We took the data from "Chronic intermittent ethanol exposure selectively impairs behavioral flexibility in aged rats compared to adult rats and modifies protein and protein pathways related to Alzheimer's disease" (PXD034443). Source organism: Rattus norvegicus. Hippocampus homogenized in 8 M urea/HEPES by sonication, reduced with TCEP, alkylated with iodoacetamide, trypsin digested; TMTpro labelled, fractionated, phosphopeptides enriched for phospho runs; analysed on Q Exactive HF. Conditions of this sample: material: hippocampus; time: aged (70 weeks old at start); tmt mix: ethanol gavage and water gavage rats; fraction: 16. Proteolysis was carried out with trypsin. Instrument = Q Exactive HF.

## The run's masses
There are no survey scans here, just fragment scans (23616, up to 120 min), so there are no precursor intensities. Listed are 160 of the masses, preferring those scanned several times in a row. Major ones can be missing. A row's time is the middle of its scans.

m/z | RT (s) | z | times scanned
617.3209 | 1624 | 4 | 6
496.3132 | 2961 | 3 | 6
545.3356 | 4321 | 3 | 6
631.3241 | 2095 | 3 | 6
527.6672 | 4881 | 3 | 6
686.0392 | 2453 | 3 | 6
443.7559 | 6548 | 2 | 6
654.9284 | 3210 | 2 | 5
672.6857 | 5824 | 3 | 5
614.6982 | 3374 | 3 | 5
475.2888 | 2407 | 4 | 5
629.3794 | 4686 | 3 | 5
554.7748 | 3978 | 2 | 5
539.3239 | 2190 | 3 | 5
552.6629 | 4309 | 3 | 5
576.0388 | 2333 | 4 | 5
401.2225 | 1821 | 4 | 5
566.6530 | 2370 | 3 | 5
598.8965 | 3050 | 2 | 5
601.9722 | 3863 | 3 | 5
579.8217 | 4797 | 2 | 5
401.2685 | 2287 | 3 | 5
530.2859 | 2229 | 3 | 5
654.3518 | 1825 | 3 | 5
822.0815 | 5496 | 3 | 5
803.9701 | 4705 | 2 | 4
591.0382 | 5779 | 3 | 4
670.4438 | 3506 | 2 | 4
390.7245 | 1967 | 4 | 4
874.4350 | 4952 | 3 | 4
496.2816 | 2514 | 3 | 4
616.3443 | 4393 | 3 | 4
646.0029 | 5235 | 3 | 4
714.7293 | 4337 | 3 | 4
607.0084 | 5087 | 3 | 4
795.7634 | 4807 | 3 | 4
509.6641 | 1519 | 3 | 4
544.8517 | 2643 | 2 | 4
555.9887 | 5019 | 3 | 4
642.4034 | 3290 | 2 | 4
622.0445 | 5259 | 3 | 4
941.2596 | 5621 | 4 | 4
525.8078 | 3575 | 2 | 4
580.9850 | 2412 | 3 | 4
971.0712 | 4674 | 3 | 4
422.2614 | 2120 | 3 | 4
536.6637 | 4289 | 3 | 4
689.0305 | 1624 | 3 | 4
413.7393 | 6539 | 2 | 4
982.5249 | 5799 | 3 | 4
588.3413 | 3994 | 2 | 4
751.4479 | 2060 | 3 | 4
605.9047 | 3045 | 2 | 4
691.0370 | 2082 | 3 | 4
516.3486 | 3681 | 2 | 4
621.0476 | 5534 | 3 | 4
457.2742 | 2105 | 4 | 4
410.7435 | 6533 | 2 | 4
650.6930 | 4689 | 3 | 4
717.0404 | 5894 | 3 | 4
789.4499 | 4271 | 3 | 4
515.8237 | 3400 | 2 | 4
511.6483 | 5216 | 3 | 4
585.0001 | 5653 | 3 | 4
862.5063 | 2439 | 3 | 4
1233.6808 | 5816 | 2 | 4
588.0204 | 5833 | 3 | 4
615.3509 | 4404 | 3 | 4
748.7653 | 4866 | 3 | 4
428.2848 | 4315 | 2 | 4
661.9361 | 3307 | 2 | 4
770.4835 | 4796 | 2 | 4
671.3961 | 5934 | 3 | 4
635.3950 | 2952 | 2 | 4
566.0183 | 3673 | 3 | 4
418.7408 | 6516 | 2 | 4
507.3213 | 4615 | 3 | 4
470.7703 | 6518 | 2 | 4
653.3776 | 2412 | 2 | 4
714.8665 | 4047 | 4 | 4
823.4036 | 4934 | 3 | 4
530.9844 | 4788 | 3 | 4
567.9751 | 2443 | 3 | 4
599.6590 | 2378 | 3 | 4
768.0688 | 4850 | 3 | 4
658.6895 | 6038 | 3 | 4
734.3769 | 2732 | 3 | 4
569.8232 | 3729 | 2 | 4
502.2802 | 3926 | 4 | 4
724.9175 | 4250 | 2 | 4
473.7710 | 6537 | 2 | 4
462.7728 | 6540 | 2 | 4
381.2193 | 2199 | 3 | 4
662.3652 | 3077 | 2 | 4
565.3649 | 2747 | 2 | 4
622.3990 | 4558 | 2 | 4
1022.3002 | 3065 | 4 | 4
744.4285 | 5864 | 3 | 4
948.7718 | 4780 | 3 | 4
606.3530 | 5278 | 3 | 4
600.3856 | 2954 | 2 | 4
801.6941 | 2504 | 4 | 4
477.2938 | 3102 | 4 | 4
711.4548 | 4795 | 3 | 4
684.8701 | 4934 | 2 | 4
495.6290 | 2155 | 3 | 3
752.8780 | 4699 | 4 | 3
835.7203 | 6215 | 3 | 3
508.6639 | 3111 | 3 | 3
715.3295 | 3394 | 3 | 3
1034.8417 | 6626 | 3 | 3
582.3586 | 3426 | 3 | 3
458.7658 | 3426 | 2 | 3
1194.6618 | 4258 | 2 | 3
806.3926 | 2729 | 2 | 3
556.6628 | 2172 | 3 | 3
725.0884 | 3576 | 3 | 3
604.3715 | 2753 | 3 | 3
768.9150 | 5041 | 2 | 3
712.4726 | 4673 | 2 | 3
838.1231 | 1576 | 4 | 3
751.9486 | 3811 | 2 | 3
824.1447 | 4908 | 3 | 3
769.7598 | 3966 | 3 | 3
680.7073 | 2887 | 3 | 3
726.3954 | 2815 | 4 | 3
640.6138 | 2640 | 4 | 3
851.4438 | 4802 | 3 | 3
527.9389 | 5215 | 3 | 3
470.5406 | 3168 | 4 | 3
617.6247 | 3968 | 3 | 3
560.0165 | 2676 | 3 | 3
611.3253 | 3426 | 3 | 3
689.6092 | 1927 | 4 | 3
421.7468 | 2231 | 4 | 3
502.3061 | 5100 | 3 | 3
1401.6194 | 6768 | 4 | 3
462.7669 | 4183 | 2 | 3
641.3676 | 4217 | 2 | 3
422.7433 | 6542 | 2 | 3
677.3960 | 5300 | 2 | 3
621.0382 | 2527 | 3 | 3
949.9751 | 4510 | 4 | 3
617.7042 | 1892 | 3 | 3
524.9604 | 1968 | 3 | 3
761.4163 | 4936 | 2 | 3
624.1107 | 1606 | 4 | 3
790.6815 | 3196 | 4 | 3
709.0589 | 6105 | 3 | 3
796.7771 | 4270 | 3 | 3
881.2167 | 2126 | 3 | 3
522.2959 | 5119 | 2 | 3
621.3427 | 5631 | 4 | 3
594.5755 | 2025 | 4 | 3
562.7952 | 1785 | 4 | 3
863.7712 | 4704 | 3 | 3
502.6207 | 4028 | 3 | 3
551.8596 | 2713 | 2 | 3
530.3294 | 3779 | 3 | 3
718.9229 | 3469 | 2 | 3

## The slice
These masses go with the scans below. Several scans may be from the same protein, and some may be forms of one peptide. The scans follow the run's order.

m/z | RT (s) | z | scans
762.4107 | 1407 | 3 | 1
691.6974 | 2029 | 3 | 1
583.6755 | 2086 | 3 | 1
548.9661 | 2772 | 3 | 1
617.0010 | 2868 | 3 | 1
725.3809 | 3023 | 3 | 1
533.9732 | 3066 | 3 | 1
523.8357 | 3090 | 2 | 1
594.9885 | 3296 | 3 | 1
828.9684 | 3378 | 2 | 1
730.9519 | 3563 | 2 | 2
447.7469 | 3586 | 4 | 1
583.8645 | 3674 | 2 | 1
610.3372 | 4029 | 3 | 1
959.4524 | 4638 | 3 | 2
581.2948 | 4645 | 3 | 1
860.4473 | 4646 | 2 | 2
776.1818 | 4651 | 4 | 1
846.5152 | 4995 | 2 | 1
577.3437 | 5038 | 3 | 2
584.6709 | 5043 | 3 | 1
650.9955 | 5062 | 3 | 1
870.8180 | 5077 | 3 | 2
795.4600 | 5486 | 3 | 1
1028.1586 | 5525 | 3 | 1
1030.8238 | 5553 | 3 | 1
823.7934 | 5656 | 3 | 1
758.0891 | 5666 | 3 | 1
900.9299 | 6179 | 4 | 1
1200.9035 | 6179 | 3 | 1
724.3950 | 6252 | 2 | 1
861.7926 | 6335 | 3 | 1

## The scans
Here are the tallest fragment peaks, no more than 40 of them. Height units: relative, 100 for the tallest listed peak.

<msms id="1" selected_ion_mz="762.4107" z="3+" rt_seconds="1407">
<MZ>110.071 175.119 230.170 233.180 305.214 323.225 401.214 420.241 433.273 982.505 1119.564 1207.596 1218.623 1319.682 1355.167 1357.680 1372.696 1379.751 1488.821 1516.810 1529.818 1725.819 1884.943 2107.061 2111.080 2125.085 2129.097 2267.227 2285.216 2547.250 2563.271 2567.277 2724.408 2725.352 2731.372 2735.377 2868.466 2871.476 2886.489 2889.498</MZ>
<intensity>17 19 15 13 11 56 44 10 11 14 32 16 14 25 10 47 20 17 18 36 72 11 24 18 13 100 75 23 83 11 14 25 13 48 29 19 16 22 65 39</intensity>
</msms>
Proposed peptides:
- [+304.2071]-DQSHK[+304.2071]ENEEEK[+304.2071] - 60%
Annotated peaks: 420.241 = b1 | 2285.216 = precursor | 110.071 = immonium H | 305.214 = intact tag

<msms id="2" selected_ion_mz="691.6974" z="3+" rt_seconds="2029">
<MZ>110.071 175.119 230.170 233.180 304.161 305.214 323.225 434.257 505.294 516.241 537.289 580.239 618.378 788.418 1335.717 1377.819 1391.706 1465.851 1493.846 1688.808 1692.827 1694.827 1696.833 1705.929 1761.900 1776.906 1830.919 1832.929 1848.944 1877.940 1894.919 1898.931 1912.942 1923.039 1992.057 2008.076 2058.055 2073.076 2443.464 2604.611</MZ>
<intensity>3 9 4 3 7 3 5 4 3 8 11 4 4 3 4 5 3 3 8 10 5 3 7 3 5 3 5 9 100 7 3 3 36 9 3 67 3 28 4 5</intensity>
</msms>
Proposed peptides:
- [+304.2071]-EALAQK[+304.2071]EDM[+15.9949]EER - 90%
Annotated peaks: 175.119 = y1 | 304.161 = y2 | 580.239 = y4 | 434.257 = b1 | 505.294 = b2 | 618.378 = b3 | 1493.846 = b8 | 516.241 = y4-CH4SO | 1391.706 = y9-CH4SO | 1705.929 = b10-CH4SO | 1465.851 = a8 | 2073.076 = precursor | 305.214 = intact tag

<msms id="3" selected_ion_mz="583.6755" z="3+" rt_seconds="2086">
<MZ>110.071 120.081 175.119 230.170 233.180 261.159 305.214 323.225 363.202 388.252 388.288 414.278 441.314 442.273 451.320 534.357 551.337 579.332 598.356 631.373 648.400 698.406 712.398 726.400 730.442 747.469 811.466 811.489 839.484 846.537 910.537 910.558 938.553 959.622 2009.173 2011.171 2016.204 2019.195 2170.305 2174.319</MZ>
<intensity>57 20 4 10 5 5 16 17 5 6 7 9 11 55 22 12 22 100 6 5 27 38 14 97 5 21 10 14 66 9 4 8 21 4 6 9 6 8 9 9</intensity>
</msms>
Proposed peptides:
- [+304.2071]-HHFLVVNM[+15.9949]K[+304.2071] - 99%
Annotated peaks: 451.320 = y1 | 598.356 = y2 | 712.398 = y3 | 811.466 = y4 | 910.537 = y5 | 442.273 = b1 | 579.332 = b2 | 726.400 = b3 | 839.484 = b4 | 938.553 = b5 | 534.357 = y2-CH4SO | 648.400 = y3-CH4SO | 747.469 = y4-CH4SO | 846.537 = y5-CH4SO | 959.622 = y6-CH4SO | 414.278 = a1 | 551.337 = a2 | 698.406 = a3 | 811.489 = a4 | 910.558 = a5 | 261.159 = int FL | 110.071 = immonium H | 120.081 = immonium F | 305.214 = intact tag

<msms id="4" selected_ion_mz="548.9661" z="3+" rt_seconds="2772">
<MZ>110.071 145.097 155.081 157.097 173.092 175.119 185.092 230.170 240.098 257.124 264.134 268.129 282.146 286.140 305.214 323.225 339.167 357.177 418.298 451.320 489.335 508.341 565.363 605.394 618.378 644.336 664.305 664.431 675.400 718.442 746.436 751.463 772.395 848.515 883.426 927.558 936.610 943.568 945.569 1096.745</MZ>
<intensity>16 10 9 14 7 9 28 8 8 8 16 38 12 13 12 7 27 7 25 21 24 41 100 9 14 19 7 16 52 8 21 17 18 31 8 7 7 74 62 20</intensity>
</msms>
Proposed peptides:
- [+42.0106]-AATAQQSPPSVGGK[+304.2071] - 99%
Annotated peaks: 451.320 = y1 | 508.341 = y2 | 565.363 = y3 | 664.431 = y4 | 751.463 = y5 | 848.515 = y6 | 945.569 = y7 | 185.092 = b2 | 286.140 = b3 | 357.177 = b4 | 927.558 = y7-H2O | 268.129 = b3-H2O | 339.167 = b4-H2O | 157.097 = a2 | 145.097 = int AT-CO | 155.081 = int AT-H2O | 173.092 = int AT | 257.124 = int QQ | 264.134 = int SPP-H2O | 282.146 = int SPP | 305.214 = intact tag

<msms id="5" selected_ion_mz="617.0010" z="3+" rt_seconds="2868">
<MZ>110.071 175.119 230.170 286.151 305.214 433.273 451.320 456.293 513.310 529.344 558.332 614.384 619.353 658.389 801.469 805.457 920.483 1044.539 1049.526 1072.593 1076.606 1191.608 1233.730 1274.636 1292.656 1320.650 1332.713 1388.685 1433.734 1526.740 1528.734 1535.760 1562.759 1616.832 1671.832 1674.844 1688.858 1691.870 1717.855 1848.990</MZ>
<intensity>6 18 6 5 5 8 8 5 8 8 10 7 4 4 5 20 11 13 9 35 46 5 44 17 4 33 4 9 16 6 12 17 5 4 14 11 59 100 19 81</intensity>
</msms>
Proposed peptides:
- [+304.2071]-RNPQEDFELIQR - 99%
Annotated peaks: 175.119 = y1 | 529.344 = y4 | 658.389 = y5 | 805.457 = y6 | 920.483 = y7 | 1049.526 = y8 | 1274.636 = y10 | 1388.685 = y11 | 1044.539 = b6 | 1191.608 = b7 | 1320.650 = b8 | 1433.734 = b9 | 286.151 = y2-NH3 | 558.332 = b2-NH3 | 1292.656 = a8 | 1848.990 = precursor | 305.214 = intact tag

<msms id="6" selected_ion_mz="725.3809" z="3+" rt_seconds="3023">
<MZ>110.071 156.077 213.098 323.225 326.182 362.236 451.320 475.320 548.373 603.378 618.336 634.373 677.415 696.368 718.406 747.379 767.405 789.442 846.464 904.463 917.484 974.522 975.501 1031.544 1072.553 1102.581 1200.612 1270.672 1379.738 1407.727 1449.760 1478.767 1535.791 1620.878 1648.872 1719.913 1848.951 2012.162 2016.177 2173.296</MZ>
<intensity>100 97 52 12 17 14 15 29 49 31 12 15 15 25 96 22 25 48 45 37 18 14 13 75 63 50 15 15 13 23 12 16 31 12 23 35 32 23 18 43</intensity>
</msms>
Proposed peptides:
- [+304.2071]-GLQDAGQGAPAHAGLAELGH - 99%
Annotated peaks: 156.077 = y1 | 213.098 = y2 | 326.182 = y3 | 696.368 = y7 | 767.405 = y8 | 904.463 = y9 | 975.501 = y10 | 1072.553 = y11 | 1200.612 = y13 | 362.236 = b1 | 475.320 = b2 | 603.378 = b3 | 718.406 = b4 | 789.442 = b5 | 846.464 = b6 | 974.522 = b7 | 1031.544 = b8 | 1102.581 = b9 | 1270.672 = b11 | 1407.727 = b12 | 1478.767 = b13 | 1535.791 = b14 | 1648.872 = b15 | 1719.913 = b16 | 1848.951 = b17 | 1379.738 = a12 | 1620.878 = a15 | 110.071 = immonium H

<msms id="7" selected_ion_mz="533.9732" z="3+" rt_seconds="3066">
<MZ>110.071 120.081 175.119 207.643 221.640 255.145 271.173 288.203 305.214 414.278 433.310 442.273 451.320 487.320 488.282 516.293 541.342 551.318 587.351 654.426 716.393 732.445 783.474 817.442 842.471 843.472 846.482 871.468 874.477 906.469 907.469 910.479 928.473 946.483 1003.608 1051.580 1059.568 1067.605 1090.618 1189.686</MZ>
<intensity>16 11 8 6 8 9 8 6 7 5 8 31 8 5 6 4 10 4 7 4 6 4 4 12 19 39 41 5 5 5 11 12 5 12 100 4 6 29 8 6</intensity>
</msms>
Proposed peptides:
- [+304.2071]-HVLETEVAELR - 99%
Annotated peaks: 175.119 = y1 | 288.203 = y2 | 488.282 = y4 | 587.351 = y5 | 716.393 = y6 | 817.442 = y7 | 946.483 = y8 | 1059.568 = y9 | 442.273 = b1 | 221.640 = b1^2+ | 541.342 = b2 | 271.173 = b2^2+ | 654.426 = b3 | 783.474 = b4 | 928.473 = y8-H2O | 414.278 = a1 | 110.071 = immonium H | 305.214 = intact tag

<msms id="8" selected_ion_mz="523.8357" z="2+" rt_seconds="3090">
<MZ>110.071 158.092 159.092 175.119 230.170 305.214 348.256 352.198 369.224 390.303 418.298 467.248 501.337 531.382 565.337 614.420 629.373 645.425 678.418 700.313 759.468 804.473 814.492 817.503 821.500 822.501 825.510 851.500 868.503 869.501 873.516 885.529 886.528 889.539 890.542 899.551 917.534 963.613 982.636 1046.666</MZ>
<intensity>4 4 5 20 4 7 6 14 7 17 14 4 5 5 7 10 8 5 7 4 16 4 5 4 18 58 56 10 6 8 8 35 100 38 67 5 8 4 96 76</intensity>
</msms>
Proposed peptides:
- [+304.2071]-LLGGNIR - 80%
- [+304.2071]-LAVGNIR - 5%
The evidence is split between these peptides.
Annotated peaks under the best match: 175.119 = y1 | 629.373 = y6 | 418.298 = b1 | 531.382 = b2 | 645.425 = b4 | 759.468 = b5 | 158.092 = y1-NH3 | 390.303 = a1 | 1046.666 = precursor | 305.214 = intact tag

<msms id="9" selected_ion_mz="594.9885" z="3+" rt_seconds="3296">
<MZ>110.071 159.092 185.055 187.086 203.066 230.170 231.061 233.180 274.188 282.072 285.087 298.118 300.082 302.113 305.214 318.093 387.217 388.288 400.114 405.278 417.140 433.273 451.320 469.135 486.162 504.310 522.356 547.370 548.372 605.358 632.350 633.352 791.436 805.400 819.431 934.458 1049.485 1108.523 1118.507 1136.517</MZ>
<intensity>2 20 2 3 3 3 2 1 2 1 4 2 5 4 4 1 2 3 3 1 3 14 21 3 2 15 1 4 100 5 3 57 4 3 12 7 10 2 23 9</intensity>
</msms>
Proposed peptides:
- [+304.2071]-QAEWDDSVPK[+304.2071] - 99%
Annotated peaks: 451.320 = y1 | 548.372 = y2 | 433.273 = b1 | 504.310 = b2 | 633.352 = b3 | 819.431 = b4 | 934.458 = b5 | 1049.485 = b6 | 1136.517 = b7 | 1118.507 = b7-H2O | 405.278 = a1 | 605.358 = a3 | 791.436 = a4 | 1108.523 = a7 | 185.055 = int DS-H2O | 203.066 = int DS | 231.061 = int DD | 300.082 = int DDS-H2O | 302.113 = int WD | 318.093 = int DDS | 417.140 = int WDD | 159.092 = immonium W | 305.214 = intact tag

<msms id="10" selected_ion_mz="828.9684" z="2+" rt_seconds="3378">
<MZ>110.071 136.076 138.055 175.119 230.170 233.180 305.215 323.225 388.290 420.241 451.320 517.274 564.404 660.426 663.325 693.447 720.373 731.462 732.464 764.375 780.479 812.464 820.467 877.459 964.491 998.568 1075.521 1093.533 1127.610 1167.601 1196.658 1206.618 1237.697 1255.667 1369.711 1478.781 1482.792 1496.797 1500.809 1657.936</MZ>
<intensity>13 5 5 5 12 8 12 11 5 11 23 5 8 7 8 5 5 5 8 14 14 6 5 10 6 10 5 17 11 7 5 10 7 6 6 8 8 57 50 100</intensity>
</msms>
Proposed peptides:
- [+304.2071]-DNETLSELK[+304.2071] - 99%
Annotated peaks: 451.320 = y1 | 564.404 = y2 | 693.447 = y3 | 780.479 = y4 | 1237.697 = y8 | 420.241 = b1 | 663.325 = b3 | 764.375 = b4 | 877.459 = b5 | 964.491 = b6 | 1093.533 = b7 | 1206.618 = b8 | 1075.521 = b7-H2O | 305.215 = intact tag

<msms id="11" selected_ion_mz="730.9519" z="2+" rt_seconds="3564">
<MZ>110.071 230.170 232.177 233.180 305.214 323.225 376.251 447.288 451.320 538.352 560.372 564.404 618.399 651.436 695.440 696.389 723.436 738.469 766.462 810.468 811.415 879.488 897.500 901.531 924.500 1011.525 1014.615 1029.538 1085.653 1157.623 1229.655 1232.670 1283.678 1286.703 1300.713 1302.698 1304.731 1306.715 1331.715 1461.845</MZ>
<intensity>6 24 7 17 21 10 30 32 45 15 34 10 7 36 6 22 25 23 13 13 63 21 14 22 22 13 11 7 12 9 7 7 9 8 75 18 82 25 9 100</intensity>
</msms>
Proposed peptides:
- [+304.2071]-AALYSSIK[+304.2071] - 99%
Annotated peaks: 451.320 = y1 | 564.404 = y2 | 651.436 = y3 | 738.469 = y4 | 901.531 = y5 | 1014.615 = y6 | 1085.653 = y7 | 376.251 = b1 | 447.288 = b2 | 560.372 = b3 | 723.436 = b4 | 810.468 = b5 | 897.500 = b6 | 879.488 = b6-H2O | 695.440 = a4 | 305.214 = intact tag

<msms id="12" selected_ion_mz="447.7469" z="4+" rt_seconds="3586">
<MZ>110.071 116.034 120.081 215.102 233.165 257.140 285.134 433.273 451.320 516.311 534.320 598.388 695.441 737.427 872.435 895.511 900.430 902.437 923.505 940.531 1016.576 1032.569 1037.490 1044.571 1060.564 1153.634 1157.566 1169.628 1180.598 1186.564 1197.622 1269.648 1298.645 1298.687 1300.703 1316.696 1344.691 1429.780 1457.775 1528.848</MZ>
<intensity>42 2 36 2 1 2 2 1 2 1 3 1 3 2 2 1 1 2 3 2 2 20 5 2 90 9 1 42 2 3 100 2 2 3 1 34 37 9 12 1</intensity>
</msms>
Proposed peptides:
- [+304.2071]-FREWHHFLVVN - 99%
Annotated peaks: 1180.598 = y9 | 737.427 = b3 | 923.505 = b4 | 1060.564 = b5 | 1197.622 = b6 | 1344.691 = b7 | 1457.775 = b8 | 116.034 = y1-NH3 | 215.102 = y2-NH3 | 895.511 = a4 | 1032.569 = a5 | 1169.628 = a6 | 1316.696 = a7 | 1429.780 = a8 | 257.140 = int HF-CO | 285.134 = int HF | 110.071 = immonium H | 120.081 = immonium F

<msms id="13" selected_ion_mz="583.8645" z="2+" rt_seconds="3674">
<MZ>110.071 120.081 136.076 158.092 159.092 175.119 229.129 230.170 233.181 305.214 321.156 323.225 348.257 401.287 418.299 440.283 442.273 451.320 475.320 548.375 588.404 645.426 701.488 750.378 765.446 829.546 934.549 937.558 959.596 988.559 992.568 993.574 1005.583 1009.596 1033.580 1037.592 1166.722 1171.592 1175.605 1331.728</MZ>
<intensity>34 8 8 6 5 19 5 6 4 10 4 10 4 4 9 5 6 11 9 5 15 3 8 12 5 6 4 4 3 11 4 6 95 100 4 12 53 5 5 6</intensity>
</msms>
Proposed peptides:
- [+304.2071]-GILLQYR - 90%
Annotated peaks: 175.119 = y1 | 475.320 = b2 | 588.404 = b3 | 701.488 = b4 | 829.546 = b5 | 158.092 = y1-NH3 | 321.156 = y2-NH3 | 1166.722 = precursor | 136.076 = immonium Y | 305.214 = intact tag

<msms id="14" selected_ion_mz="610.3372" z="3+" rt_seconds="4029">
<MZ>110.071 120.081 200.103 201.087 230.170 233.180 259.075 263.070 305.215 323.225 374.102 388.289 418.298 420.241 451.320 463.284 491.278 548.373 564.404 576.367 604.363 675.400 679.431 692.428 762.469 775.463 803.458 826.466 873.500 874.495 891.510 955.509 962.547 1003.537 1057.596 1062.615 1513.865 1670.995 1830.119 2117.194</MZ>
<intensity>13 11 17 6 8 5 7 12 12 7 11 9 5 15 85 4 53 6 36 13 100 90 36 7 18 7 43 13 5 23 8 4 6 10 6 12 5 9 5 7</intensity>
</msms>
Proposed peptides:
- [+304.2071]-DAIAQAEM[+15.9949]DLK[+304.2071] - 99%
Annotated peaks: 451.320 = y1 | 564.404 = y2 | 679.431 = y3 | 826.466 = y4 | 955.509 = y5 | 420.241 = b1 | 491.278 = b2 | 604.363 = b3 | 675.400 = b4 | 803.458 = b5 | 874.495 = b6 | 1003.537 = b7 | 762.469 = y4-CH4SO | 891.510 = y5-CH4SO | 962.547 = y6-CH4SO | 463.284 = a2 | 576.367 = a3 | 775.463 = a5 | 200.103 = int AQ | 201.087 = int AE | 263.070 = int M[+15.9949]D | 305.215 = intact tag

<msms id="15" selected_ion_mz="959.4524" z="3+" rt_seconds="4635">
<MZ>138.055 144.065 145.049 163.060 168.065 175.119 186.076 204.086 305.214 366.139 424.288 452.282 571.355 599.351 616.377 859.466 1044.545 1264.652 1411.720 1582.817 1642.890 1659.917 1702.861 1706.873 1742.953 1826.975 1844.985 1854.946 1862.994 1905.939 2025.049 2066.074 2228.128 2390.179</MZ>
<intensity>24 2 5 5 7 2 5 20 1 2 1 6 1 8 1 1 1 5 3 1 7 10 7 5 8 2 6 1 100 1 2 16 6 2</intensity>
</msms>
Proposed peptides:
- [+304.2071]-FFPYAN[+1216.4229]GTLGIR - 90%
Annotated peaks: 175.119 = y1 | 616.377 = y6 | 452.282 = b1 | 599.351 = b2 | 859.466 = b4 | 1044.545 = b6 | 424.288 = a1 | 571.355 = a2 | 138.055 = oxonium HexNAc fragment | 144.065 = oxonium HexNAc fragment | 168.065 = oxonium HexNAc-2H2O | 186.076 = oxonium HexNAc-H2O | 204.086 = oxonium HexNAc | 366.139 = oxonium HexHexNAc | 1659.917 = Y0 | 1862.994 = Y1 | 2066.074 = Y2 | 2228.128 = Y3 | 2390.179 = Y4 | 305.214 = intact tag

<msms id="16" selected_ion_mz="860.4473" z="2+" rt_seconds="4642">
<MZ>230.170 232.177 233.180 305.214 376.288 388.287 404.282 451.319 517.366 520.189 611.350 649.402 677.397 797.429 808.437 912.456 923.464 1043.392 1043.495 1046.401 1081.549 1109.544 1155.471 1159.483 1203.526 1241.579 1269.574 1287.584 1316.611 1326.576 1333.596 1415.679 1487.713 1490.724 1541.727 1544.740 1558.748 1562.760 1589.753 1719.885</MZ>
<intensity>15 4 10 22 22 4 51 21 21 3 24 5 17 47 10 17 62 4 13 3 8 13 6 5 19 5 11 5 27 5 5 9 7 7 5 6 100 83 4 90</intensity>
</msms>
Proposed peptides:
- [+304.2071]-VLC[+57.0215]MDWC[+57.0215]K[+304.2071] - 99%
Annotated peaks: 451.319 = y1 | 611.350 = y2 | 797.429 = y3 | 912.456 = y4 | 1043.495 = y5 | 1203.526 = y6 | 1316.611 = y7 | 404.282 = b1 | 517.366 = b2 | 677.397 = b3 | 808.437 = b4 | 923.464 = b5 | 1109.544 = b6 | 1269.574 = b7 | 376.288 = a1 | 649.402 = a3 | 1081.549 = a6 | 1241.579 = a7 | 1719.885 = precursor | 520.189 = int LC[+57.0215]MD | 305.214 = intact tag

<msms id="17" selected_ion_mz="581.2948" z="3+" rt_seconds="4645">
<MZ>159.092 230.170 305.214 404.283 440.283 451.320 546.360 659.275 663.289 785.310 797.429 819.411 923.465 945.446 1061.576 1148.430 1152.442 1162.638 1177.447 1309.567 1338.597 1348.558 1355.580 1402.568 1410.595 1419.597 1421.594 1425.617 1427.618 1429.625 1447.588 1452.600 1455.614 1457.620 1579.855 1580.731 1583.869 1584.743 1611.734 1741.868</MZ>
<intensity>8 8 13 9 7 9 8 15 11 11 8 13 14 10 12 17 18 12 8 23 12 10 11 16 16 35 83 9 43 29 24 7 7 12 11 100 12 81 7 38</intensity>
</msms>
Proposed peptides: not identified

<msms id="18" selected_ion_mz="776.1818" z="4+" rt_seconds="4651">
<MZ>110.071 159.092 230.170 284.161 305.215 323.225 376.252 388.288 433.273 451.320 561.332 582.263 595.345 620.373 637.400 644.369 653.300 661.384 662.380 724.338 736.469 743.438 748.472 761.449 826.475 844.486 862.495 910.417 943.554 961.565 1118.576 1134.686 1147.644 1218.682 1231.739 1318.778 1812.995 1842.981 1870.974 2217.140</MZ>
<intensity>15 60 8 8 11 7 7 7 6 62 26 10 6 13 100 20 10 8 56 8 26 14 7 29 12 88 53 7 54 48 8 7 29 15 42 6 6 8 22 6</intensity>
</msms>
Proposed peptides:
- [+304.2071]-AGQTVTVWAAGAGATHSPPSTLVWK[+304.2071] - 99%
Annotated peaks: 451.320 = y1 | 637.400 = y2 | 736.469 = y3 | 1134.686 = y7 | 1231.739 = y8 | 1318.778 = y9 | 1812.995 = y15 | 376.252 = b1 | 433.273 = b2 | 561.332 = b3 | 662.380 = b4 | 761.449 = b5 | 862.495 = b6 | 961.565 = b7 | 1147.644 = b8 | 1218.682 = b9 | 1870.974 = b17 | 620.373 = y2-NH3 | 644.369 = b4-H2O | 743.438 = b5-H2O | 844.486 = b6-H2O | 943.554 = b7-H2O | 1118.576 = b21-NH3^2+ | 1842.981 = a17 | 595.345 = int PPSTLV | 110.071 = immonium H | 159.092 = immonium W | 305.215 = intact tag

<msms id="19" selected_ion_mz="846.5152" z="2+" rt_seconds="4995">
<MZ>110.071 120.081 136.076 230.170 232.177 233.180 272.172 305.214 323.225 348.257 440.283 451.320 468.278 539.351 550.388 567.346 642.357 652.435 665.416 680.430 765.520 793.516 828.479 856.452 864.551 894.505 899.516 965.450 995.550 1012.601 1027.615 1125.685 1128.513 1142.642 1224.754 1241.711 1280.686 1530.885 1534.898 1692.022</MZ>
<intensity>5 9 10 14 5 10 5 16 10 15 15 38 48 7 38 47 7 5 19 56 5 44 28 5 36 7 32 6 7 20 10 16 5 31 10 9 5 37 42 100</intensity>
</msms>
Proposed peptides:
- [+304.2071]-YVLLAYDVK[+304.2071] - 99%
Annotated peaks: 451.320 = y1 | 550.388 = y2 | 665.416 = y3 | 828.479 = y4 | 899.516 = y5 | 1012.601 = y6 | 1125.685 = y7 | 1224.754 = y8 | 468.278 = b1 | 567.346 = b2 | 680.430 = b3 | 793.516 = b4 | 864.551 = b5 | 1027.615 = b6 | 1142.642 = b7 | 1241.711 = b8 | 440.283 = a1 | 539.351 = a2 | 652.435 = a3 | 765.520 = a4 | 1692.022 = precursor | 136.076 = immonium Y | 305.214 = intact tag

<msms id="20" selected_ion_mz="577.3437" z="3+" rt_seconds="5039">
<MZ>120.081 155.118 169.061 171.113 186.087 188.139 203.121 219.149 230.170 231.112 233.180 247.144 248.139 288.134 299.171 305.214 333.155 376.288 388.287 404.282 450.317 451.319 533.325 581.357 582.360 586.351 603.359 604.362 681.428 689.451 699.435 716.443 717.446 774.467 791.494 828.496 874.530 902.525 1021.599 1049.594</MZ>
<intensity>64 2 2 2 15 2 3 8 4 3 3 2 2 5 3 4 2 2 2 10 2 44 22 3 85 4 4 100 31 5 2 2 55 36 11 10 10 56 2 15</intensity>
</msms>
Proposed peptides:
- [+304.2071]-VEALGQFVMK[+304.2071] - 99%
Annotated peaks: 451.319 = y1 | 582.360 = y2 | 681.428 = y3 | 828.496 = y4 | 404.282 = b1 | 533.325 = b2 | 604.362 = b3 | 717.446 = b4 | 774.467 = b5 | 902.525 = b6 | 1049.594 = b7 | 586.351 = b3-H2O | 699.435 = b4-H2O | 376.288 = a1 | 689.451 = a4 | 874.530 = a6 | 1021.599 = a7 | 171.113 = int LG | 186.087 = int GQ | 219.149 = int FV-CO | 247.144 = int FV | 299.171 = int LGQ | 333.155 = int GQF | 120.081 = immonium F | 305.214 = intact tag

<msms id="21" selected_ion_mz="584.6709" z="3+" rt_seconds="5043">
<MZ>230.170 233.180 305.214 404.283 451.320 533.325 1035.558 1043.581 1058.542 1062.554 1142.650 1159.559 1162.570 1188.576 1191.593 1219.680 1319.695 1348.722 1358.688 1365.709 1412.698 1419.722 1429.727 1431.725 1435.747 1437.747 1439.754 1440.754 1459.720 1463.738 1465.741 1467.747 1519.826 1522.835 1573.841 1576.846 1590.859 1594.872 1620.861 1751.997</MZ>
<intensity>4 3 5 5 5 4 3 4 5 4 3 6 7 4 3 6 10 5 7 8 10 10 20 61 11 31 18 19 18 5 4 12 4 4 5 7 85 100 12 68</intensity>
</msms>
Proposed peptides: no confident match

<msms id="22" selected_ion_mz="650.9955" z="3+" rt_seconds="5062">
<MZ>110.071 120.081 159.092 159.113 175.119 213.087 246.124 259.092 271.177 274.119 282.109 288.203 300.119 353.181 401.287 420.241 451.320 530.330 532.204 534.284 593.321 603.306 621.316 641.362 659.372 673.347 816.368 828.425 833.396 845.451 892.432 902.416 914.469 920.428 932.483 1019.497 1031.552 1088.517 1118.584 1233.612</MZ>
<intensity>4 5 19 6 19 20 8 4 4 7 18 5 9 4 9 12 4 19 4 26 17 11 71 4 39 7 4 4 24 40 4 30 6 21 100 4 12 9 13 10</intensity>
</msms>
Proposed peptides:
- [+304.2071]-DNSPDSVSWEELLR - 99%
Annotated peaks: 175.119 = y1 | 288.203 = y2 | 401.287 = y3 | 530.330 = y4 | 659.372 = y5 | 845.451 = y6 | 932.483 = y7 | 1031.552 = y8 | 1118.584 = y9 | 1233.612 = y10 | 420.241 = b1 | 534.284 = b2 | 621.316 = b3 | 833.396 = b5 | 920.428 = b6 | 1019.497 = b7 | 271.177 = y2-NH3 | 641.362 = y5-H2O | 828.425 = y6-NH3 | 914.469 = y7-H2O | 603.306 = b3-H2O | 816.368 = b5-NH3 | 902.416 = b6-H2O | 1088.517 = b8-H2O | 593.321 = a3 | 892.432 = a6 | 213.087 = int PD | 246.124 = int SW-CO | 259.092 = int EE | 274.119 = int SW | 282.109 = int SPD-H2O | 300.119 = int SPD | 532.204 = int SWEE | 159.092 = immonium W

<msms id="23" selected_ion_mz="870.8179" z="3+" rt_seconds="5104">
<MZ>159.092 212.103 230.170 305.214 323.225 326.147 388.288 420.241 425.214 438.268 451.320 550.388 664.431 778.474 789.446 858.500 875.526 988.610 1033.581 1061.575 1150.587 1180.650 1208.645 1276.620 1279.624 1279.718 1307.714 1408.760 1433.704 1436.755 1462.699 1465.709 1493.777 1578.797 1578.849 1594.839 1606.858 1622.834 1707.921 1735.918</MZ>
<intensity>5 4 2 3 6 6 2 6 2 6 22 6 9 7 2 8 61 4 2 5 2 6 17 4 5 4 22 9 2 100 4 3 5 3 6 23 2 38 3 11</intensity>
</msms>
Proposed peptides: no peptide assigned

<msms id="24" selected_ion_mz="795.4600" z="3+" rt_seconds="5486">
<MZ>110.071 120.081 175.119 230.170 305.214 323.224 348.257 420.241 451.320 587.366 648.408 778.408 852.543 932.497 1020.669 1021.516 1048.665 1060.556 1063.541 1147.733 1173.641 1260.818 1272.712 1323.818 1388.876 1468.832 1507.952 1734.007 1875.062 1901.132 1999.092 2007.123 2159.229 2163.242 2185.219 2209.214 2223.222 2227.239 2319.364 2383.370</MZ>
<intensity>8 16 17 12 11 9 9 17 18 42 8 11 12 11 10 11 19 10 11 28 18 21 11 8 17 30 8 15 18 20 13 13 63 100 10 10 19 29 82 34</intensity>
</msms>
Proposed peptides:
- [+304.2071]-DK[+304.2071]PVVLQFM[+15.9949]DWILR - 99%
Annotated peaks: 175.119 = y1 | 587.366 = y4 | 420.241 = b1 | 852.543 = b2 | 1048.665 = b4 | 1147.733 = b5 | 1260.818 = b6 | 1388.876 = b7 | 932.497 = y7-CH4SO | 1060.556 = y8-CH4SO | 1173.641 = y9-CH4SO | 1272.712 = y10-CH4SO | 1468.832 = y12-CH4SO | 1901.132 = y13-CH4SO | 1734.007 = b10-CH4SO | 1020.669 = a4 | 120.081 = immonium F | 305.214 = intact tag

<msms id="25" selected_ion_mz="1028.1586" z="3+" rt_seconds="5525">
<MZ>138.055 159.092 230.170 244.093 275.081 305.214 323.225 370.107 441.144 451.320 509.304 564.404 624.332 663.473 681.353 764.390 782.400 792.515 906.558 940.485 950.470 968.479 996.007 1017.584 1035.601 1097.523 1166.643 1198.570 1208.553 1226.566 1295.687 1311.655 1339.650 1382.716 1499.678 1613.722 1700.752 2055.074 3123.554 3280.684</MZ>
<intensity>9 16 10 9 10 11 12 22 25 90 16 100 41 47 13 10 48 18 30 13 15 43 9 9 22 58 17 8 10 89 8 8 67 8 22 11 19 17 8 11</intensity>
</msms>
Proposed peptides:
- [+304.2071]-GFN[+0.9840]GTWEELC[+57.0215]NSSEMENEVLK[+304.2071] - 99%
Annotated peaks: 451.320 = y1 | 564.404 = y2 | 663.473 = y3 | 792.515 = y4 | 906.558 = y5 | 1035.601 = y6 | 1166.643 = y7 | 1295.687 = y8 | 1382.716 = y9 | 509.304 = b2 | 624.332 = b3 | 681.353 = b4 | 782.400 = b5 | 968.479 = b6 | 1097.523 = b7 | 1226.566 = b8 | 1339.650 = b9 | 1499.678 = b10 | 1613.722 = b11 | 1700.752 = b12 | 1017.584 = y6-H2O | 764.390 = b5-H2O | 950.470 = b6-H2O | 1208.553 = b8-H2O | 940.485 = a6 | 1198.570 = a8 | 1311.655 = a9 | 244.093 = int EN | 275.081 = int C[+57.0215]N | 159.092 = immonium W | 305.214 = intact tag

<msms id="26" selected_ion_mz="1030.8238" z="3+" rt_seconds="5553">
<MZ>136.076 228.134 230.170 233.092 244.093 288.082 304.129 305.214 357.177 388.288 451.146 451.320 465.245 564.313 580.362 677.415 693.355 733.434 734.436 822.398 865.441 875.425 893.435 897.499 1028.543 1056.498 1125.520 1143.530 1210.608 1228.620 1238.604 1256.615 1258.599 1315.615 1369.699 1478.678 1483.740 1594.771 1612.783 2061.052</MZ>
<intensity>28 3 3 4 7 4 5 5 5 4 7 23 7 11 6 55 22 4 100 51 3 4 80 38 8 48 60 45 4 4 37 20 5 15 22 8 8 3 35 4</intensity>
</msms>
Proposed peptides:
- [+304.2071]-C[+57.0215]VEEAYSLLNEYGDDMYGPEK[+304.2071] - 99%
Annotated peaks: 451.320 = y1 | 580.362 = y2 | 677.415 = y3 | 734.436 = y4 | 897.499 = y5 | 1028.543 = y6 | 1258.599 = y8 | 1315.615 = y9 | 1478.678 = y10 | 465.245 = b1 | 564.313 = b2 | 693.355 = b3 | 822.398 = b4 | 893.435 = b5 | 1056.498 = b6 | 1143.530 = b7 | 1256.615 = b8 | 1369.699 = b9 | 1483.740 = b10 | 1612.783 = b11 | 875.425 = b5-H2O | 1125.520 = b7-H2O | 1238.604 = b8-H2O | 1594.771 = b11-H2O | 865.441 = a5 | 1228.620 = a8 | 228.134 = int LN | 244.093 = int NE | 288.082 = int GDD | 357.177 = int LNE | 451.146 = int YGDD | 136.076 = immonium Y | 305.214 = intact tag

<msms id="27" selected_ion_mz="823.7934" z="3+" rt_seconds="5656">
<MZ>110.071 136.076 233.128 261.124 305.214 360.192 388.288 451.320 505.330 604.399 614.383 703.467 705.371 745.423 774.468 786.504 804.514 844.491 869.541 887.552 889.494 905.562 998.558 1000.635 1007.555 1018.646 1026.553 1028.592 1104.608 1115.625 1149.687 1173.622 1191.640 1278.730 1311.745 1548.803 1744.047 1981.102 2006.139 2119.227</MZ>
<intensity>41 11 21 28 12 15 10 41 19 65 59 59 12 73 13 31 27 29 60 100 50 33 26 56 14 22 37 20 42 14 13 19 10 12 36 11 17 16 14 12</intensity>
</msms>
Proposed peptides:
- [+304.2071]-TVVVTTIMESPYVMYK[+304.2071] - 99%
Annotated peaks: 451.320 = y1 | 614.383 = y2 | 745.423 = y3 | 844.491 = y4 | 1007.555 = y5 | 1104.608 = y6 | 1191.640 = y7 | 505.330 = b2 | 604.399 = b3 | 703.467 = b4 | 804.514 = b5 | 905.562 = b6 | 1018.646 = b7 | 1149.687 = b8 | 1278.730 = b9 | 1173.622 = y7-H2O | 786.504 = b5-H2O | 887.552 = b6-H2O | 1000.635 = b7-H2O | 233.128 = int PY-CO | 261.124 = int PY | 360.192 = int PYV | 136.076 = immonium Y | 305.214 = intact tag

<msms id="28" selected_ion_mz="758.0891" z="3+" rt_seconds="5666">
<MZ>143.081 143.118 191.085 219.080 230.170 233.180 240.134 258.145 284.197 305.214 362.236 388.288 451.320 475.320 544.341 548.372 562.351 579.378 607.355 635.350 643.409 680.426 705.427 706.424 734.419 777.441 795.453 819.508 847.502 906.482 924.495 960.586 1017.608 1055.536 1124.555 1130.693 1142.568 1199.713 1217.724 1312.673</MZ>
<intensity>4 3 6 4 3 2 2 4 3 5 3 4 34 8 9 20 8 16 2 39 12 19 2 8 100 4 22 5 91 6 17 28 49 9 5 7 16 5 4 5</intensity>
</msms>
Proposed peptides:
- [+304.2071]-GIC[+57.0215]VLLGISMEDTQK[+304.2071] - 99%
Annotated peaks: 451.320 = y1 | 579.378 = y2 | 680.426 = y3 | 795.453 = y4 | 924.495 = y5 | 1055.536 = y6 | 1142.568 = y7 | 1312.673 = y9 | 362.236 = b1 | 475.320 = b2 | 635.350 = b3 | 734.419 = b4 | 847.502 = b5 | 960.586 = b6 | 1017.608 = b7 | 1130.693 = b8 | 1217.724 = b9 | 562.351 = y2-NH3 | 777.441 = y4-H2O | 906.482 = y5-H2O | 1124.555 = y7-H2O | 1199.713 = b9-H2O | 607.355 = a3 | 706.424 = a4 | 819.508 = a5 | 191.085 = int SM-CO | 219.080 = int SM | 240.134 = int GIS-H2O | 258.145 = int GIS | 284.197 = int LLG | 305.214 = intact tag

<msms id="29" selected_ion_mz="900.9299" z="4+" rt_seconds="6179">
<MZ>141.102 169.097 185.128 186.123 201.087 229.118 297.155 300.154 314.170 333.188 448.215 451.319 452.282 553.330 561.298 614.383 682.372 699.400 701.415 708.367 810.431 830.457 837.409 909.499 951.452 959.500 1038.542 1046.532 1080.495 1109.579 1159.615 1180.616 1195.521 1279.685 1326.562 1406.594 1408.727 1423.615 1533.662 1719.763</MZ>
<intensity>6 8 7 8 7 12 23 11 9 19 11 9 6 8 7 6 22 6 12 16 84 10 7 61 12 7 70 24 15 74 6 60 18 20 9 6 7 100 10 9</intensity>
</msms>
Proposed peptides:
- [+304.2071]-FTEQVEAAVEALSSDPAQPMDENEFIDASR - 99%
Annotated peaks: 333.188 = y3 | 448.215 = y4 | 561.298 = y5 | 708.367 = y6 | 837.409 = y7 | 951.452 = y8 | 1080.495 = y9 | 1195.521 = y10 | 1326.562 = y11 | 1423.615 = y12 | 1719.763 = y15 | 452.282 = b1 | 553.330 = b2 | 682.372 = b3 | 810.431 = b4 | 909.499 = b5 | 1038.542 = b6 | 1109.579 = b7 | 1180.616 = b8 | 1279.685 = b9 | 1408.727 = b10 | 1406.594 = y12-NH3 | 1533.662 = y13-H2O | 141.102 = int PA-CO | 169.097 = int PA | 185.128 = int AL | 201.087 = int EA | 229.118 = int VE | 297.155 = int PAQ | 300.154 = int VEA | 314.170 = int EAL

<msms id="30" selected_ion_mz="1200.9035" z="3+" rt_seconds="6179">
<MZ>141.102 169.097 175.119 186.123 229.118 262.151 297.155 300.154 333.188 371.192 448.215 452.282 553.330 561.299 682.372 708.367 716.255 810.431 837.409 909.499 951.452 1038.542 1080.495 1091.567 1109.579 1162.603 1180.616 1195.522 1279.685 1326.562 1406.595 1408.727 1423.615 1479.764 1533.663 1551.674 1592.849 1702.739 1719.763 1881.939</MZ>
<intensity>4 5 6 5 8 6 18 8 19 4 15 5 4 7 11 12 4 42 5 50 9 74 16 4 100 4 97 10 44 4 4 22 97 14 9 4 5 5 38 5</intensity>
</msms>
Same neutral mass as scan 29, in a different charge state and at about the same time. Recurring here: that scan's y6, y7, y8, y9, y10, y11, y12 and y15.
Proposed peptides:
- [+304.2071]-FTEQVEAAVEALSSDPAQPMDENEFIDASR - 99%
Annotated peaks: 175.119 = y1 | 262.151 = y2 | 333.188 = y3 | 448.215 = y4 | 561.299 = y5 | 708.367 = y6 | 837.409 = y7 | 951.452 = y8 | 1080.495 = y9 | 1195.522 = y10 | 1326.562 = y11 | 1423.615 = y12 | 1551.674 = y13 | 1719.763 = y15 | 452.282 = b1 | 553.330 = b2 | 682.372 = b3 | 810.431 = b4 | 909.499 = b5 | 1038.542 = b6 | 1109.579 = b7 | 1180.616 = b8 | 1279.685 = b9 | 1408.727 = b10 | 1479.764 = b11 | 1592.849 = b12 | 1881.939 = b15 | 1406.595 = y12-NH3 | 1533.663 = y13-H2O | 1702.739 = y15-NH3 | 1091.567 = b7-H2O | 1162.603 = b8-H2O | 141.102 = int PA-CO | 169.097 = int PA | 229.118 = int VE | 297.155 = int PAQ | 300.154 = int VEA | 371.192 = int VEAA | 716.255 = int PMDENE

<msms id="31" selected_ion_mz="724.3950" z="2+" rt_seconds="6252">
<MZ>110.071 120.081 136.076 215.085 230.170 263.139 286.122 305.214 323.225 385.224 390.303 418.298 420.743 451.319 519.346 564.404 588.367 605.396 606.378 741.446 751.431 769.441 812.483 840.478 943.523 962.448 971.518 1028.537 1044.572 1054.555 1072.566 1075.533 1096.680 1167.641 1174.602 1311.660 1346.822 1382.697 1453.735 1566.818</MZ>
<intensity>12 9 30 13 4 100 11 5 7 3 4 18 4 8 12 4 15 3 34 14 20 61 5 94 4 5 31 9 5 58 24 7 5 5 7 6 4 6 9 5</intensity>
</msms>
Proposed peptides:
- [+304.2071]-LTSYAMTIPF - 99%
Annotated peaks: 263.139 = y2 | 418.298 = b1 | 519.346 = b2 | 606.378 = b3 | 769.441 = b4 | 840.478 = b5 | 971.518 = b6 | 1072.566 = b7 | 588.367 = b3-H2O | 751.431 = b4-H2O | 1054.555 = b7-H2O | 1167.641 = b8-H2O | 390.303 = a1 | 741.446 = a4 | 812.483 = a5 | 943.523 = a6 | 1044.572 = a7 | 120.081 = immonium F | 136.076 = immonium Y | 305.214 = intact tag

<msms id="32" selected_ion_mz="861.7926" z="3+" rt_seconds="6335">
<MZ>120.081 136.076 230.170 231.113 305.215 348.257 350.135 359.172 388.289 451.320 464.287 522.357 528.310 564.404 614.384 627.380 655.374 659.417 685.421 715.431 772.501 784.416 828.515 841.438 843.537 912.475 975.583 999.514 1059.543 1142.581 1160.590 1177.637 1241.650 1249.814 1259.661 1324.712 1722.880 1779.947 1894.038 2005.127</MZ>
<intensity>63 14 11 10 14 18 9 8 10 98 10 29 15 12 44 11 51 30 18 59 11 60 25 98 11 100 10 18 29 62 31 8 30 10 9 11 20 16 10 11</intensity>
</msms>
Proposed peptides:
- [+304.2071]-N[-17.0265]GPVEGAFTVFSDFLTYK[+304.2071] - 70%
Annotated peaks: 451.320 = y1 | 614.384 = y2 | 715.431 = y3 | 828.515 = y4 | 975.583 = y5 | 1177.637 = y7 | 1324.712 = y8 | 655.374 = b4 | 784.416 = b5 | 841.438 = b6 | 912.475 = b7 | 1059.543 = b8 | 1160.590 = b9 | 1259.661 = b10 | 1142.581 = b9-H2O | 1241.650 = b10-H2O | 528.310 = a3 | 627.380 = a4 | 350.135 = int FSD | 120.081 = immonium F | 136.076 = immonium Y | 305.215 = intact tag

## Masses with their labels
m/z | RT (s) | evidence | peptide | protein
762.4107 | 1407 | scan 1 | [+304.2071]-DQSHK[+304.2071]ENEEEK[+304.2071] (uncertain) | Coasy, if the peptide is right
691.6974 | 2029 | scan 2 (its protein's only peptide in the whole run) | [+304.2071]-EALAQK[+304.2071]EDM[+15.9949]EER | Ppfia4 (rests on one peptide)
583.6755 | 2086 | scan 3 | [+304.2071]-HHFLVVNM[+15.9949]K[+304.2071] | Pebp1
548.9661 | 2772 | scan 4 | [+42.0106]-AATAQQSPPSVGGK[+304.2071] | THUMP domain containing 1 (A0ABK0LET2)
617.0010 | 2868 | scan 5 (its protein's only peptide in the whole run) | [+304.2071]-RNPQEDFELIQR | Map4k3 (rests on one peptide)
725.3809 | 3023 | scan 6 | [+304.2071]-GLQDAGQGAPAHAGLAELGH | Pbxip1
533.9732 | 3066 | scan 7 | [+304.2071]-HVLETEVAELR | Lmnb2
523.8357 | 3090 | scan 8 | [+304.2071]-LLGGNIR (uncertain) | Acsl3, if the peptide is right
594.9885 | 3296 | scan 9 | [+304.2071]-QAEWDDSVPK[+304.2071] | Pebp1
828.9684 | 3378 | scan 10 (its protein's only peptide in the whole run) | [+304.2071]-DNETLSELK[+304.2071] | Tmod3 (rests on one peptide)
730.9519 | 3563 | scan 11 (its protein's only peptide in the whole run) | [+304.2071]-AALYSSIK[+304.2071] | Psd (rests on one peptide)
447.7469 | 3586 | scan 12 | [+304.2071]-FREWHHFLVVN | Pebp1
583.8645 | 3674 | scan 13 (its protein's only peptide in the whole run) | [+304.2071]-GILLQYR | Arhgef10l (rests on one peptide)
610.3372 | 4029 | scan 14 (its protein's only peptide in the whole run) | [+304.2071]-DAIAQAEM[+15.9949]DLK[+304.2071] | Mcu (rests on one peptide)
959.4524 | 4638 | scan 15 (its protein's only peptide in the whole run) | [+304.2071]-FFPYAN[+1216.4229]GTLGIR | L1cam (rests on one peptide)
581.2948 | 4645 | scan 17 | no label | -
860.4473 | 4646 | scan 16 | [+304.2071]-VLC[+57.0215]MDWC[+57.0215]K[+304.2071] | Gnb5
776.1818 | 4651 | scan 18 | [+304.2071]-AGQTVTVWAAGAGATHSPPSTLVWK[+304.2071] | Lmnb2
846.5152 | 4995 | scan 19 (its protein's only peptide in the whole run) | [+304.2071]-YVLLAYDVK[+304.2071] | Dpp10 (rests on one peptide)
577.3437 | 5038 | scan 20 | [+304.2071]-VEALGQFVMK[+304.2071] | Gnb5
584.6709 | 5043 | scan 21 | no label | -
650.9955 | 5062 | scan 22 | [+304.2071]-DNSPDSVSWEELLR | Pbxip1
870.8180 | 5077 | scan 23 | no label | -
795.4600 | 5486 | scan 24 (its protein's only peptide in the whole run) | [+304.2071]-DK[+304.2071]PVVLQFM[+15.9949]DWILR | Slc14a1 (rests on one peptide)
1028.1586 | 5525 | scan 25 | [+304.2071]-GFN[+0.9840]GTWEELC[+57.0215]NSSEMENEVLK[+304.2071] | Acsl3
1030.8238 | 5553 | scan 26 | [+304.2071]-C[+57.0215]VEEAYSLLNEYGDDMYGPEK[+304.2071] | THUMP domain containing 1 (A0ABK0LET2)
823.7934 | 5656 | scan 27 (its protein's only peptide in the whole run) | [+304.2071]-TVVVTTIMESPYVMYK[+304.2071] | Gria4 (rests on one peptide)
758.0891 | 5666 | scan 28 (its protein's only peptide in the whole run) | [+304.2071]-GIC[+57.0215]VLLGISMEDTQK[+304.2071] | Dtd1 (rests on one peptide)
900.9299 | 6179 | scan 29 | [+304.2071]-FTEQVEAAVEALSSDPAQPMDENEFIDASR | Ctnna1
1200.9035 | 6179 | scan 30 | [+304.2071]-FTEQVEAAVEALSSDPAQPMDENEFIDASR | Ctnna1
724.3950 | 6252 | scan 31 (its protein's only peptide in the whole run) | [+304.2071]-LTSYAMTIPF | Hadha (rests on one peptide)
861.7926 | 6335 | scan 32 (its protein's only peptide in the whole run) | [+304.2071]-N[-17.0265]GPVEGAFTVFSDFLTYK[+304.2071] (uncertain) | Ctsb, if the peptide is right (rests on one peptide)

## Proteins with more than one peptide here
- Scans 3, 9 and 12: 3 peptides of Phosphatidylethanolamine-binding protein 1 (Pebp1, P31044). These scans cover residues 81-93 and 170-179 of its 187 residues.
- Scans 4 and 26: 2 peptides of THUMP domain containing 1 (AABR07005588.1, A0ABK0LET2). These scans cover residues 2-15 and 57-77 of its 354 residues.
- Scans 6 and 22: 2 peptides of Pre-B-cell leukemia transcription factor-interacting protein 1 (Pbxip1, A2VD12). These scans cover residues 411-430 and 557-570 of its 722 residues.
- Scans 7 and 18: 2 peptides of Lamin B2 (Lmnb2, A0ABK0L756). These scans cover residues 136-146 and 490-514 of its 585 residues.
- Scans 16 and 20: 2 peptides of Guanine nucleotide-binding protein subunit beta-5 (Gnb5, P62882). These scans cover residues 45-54 and 66-73 of its 353 residues.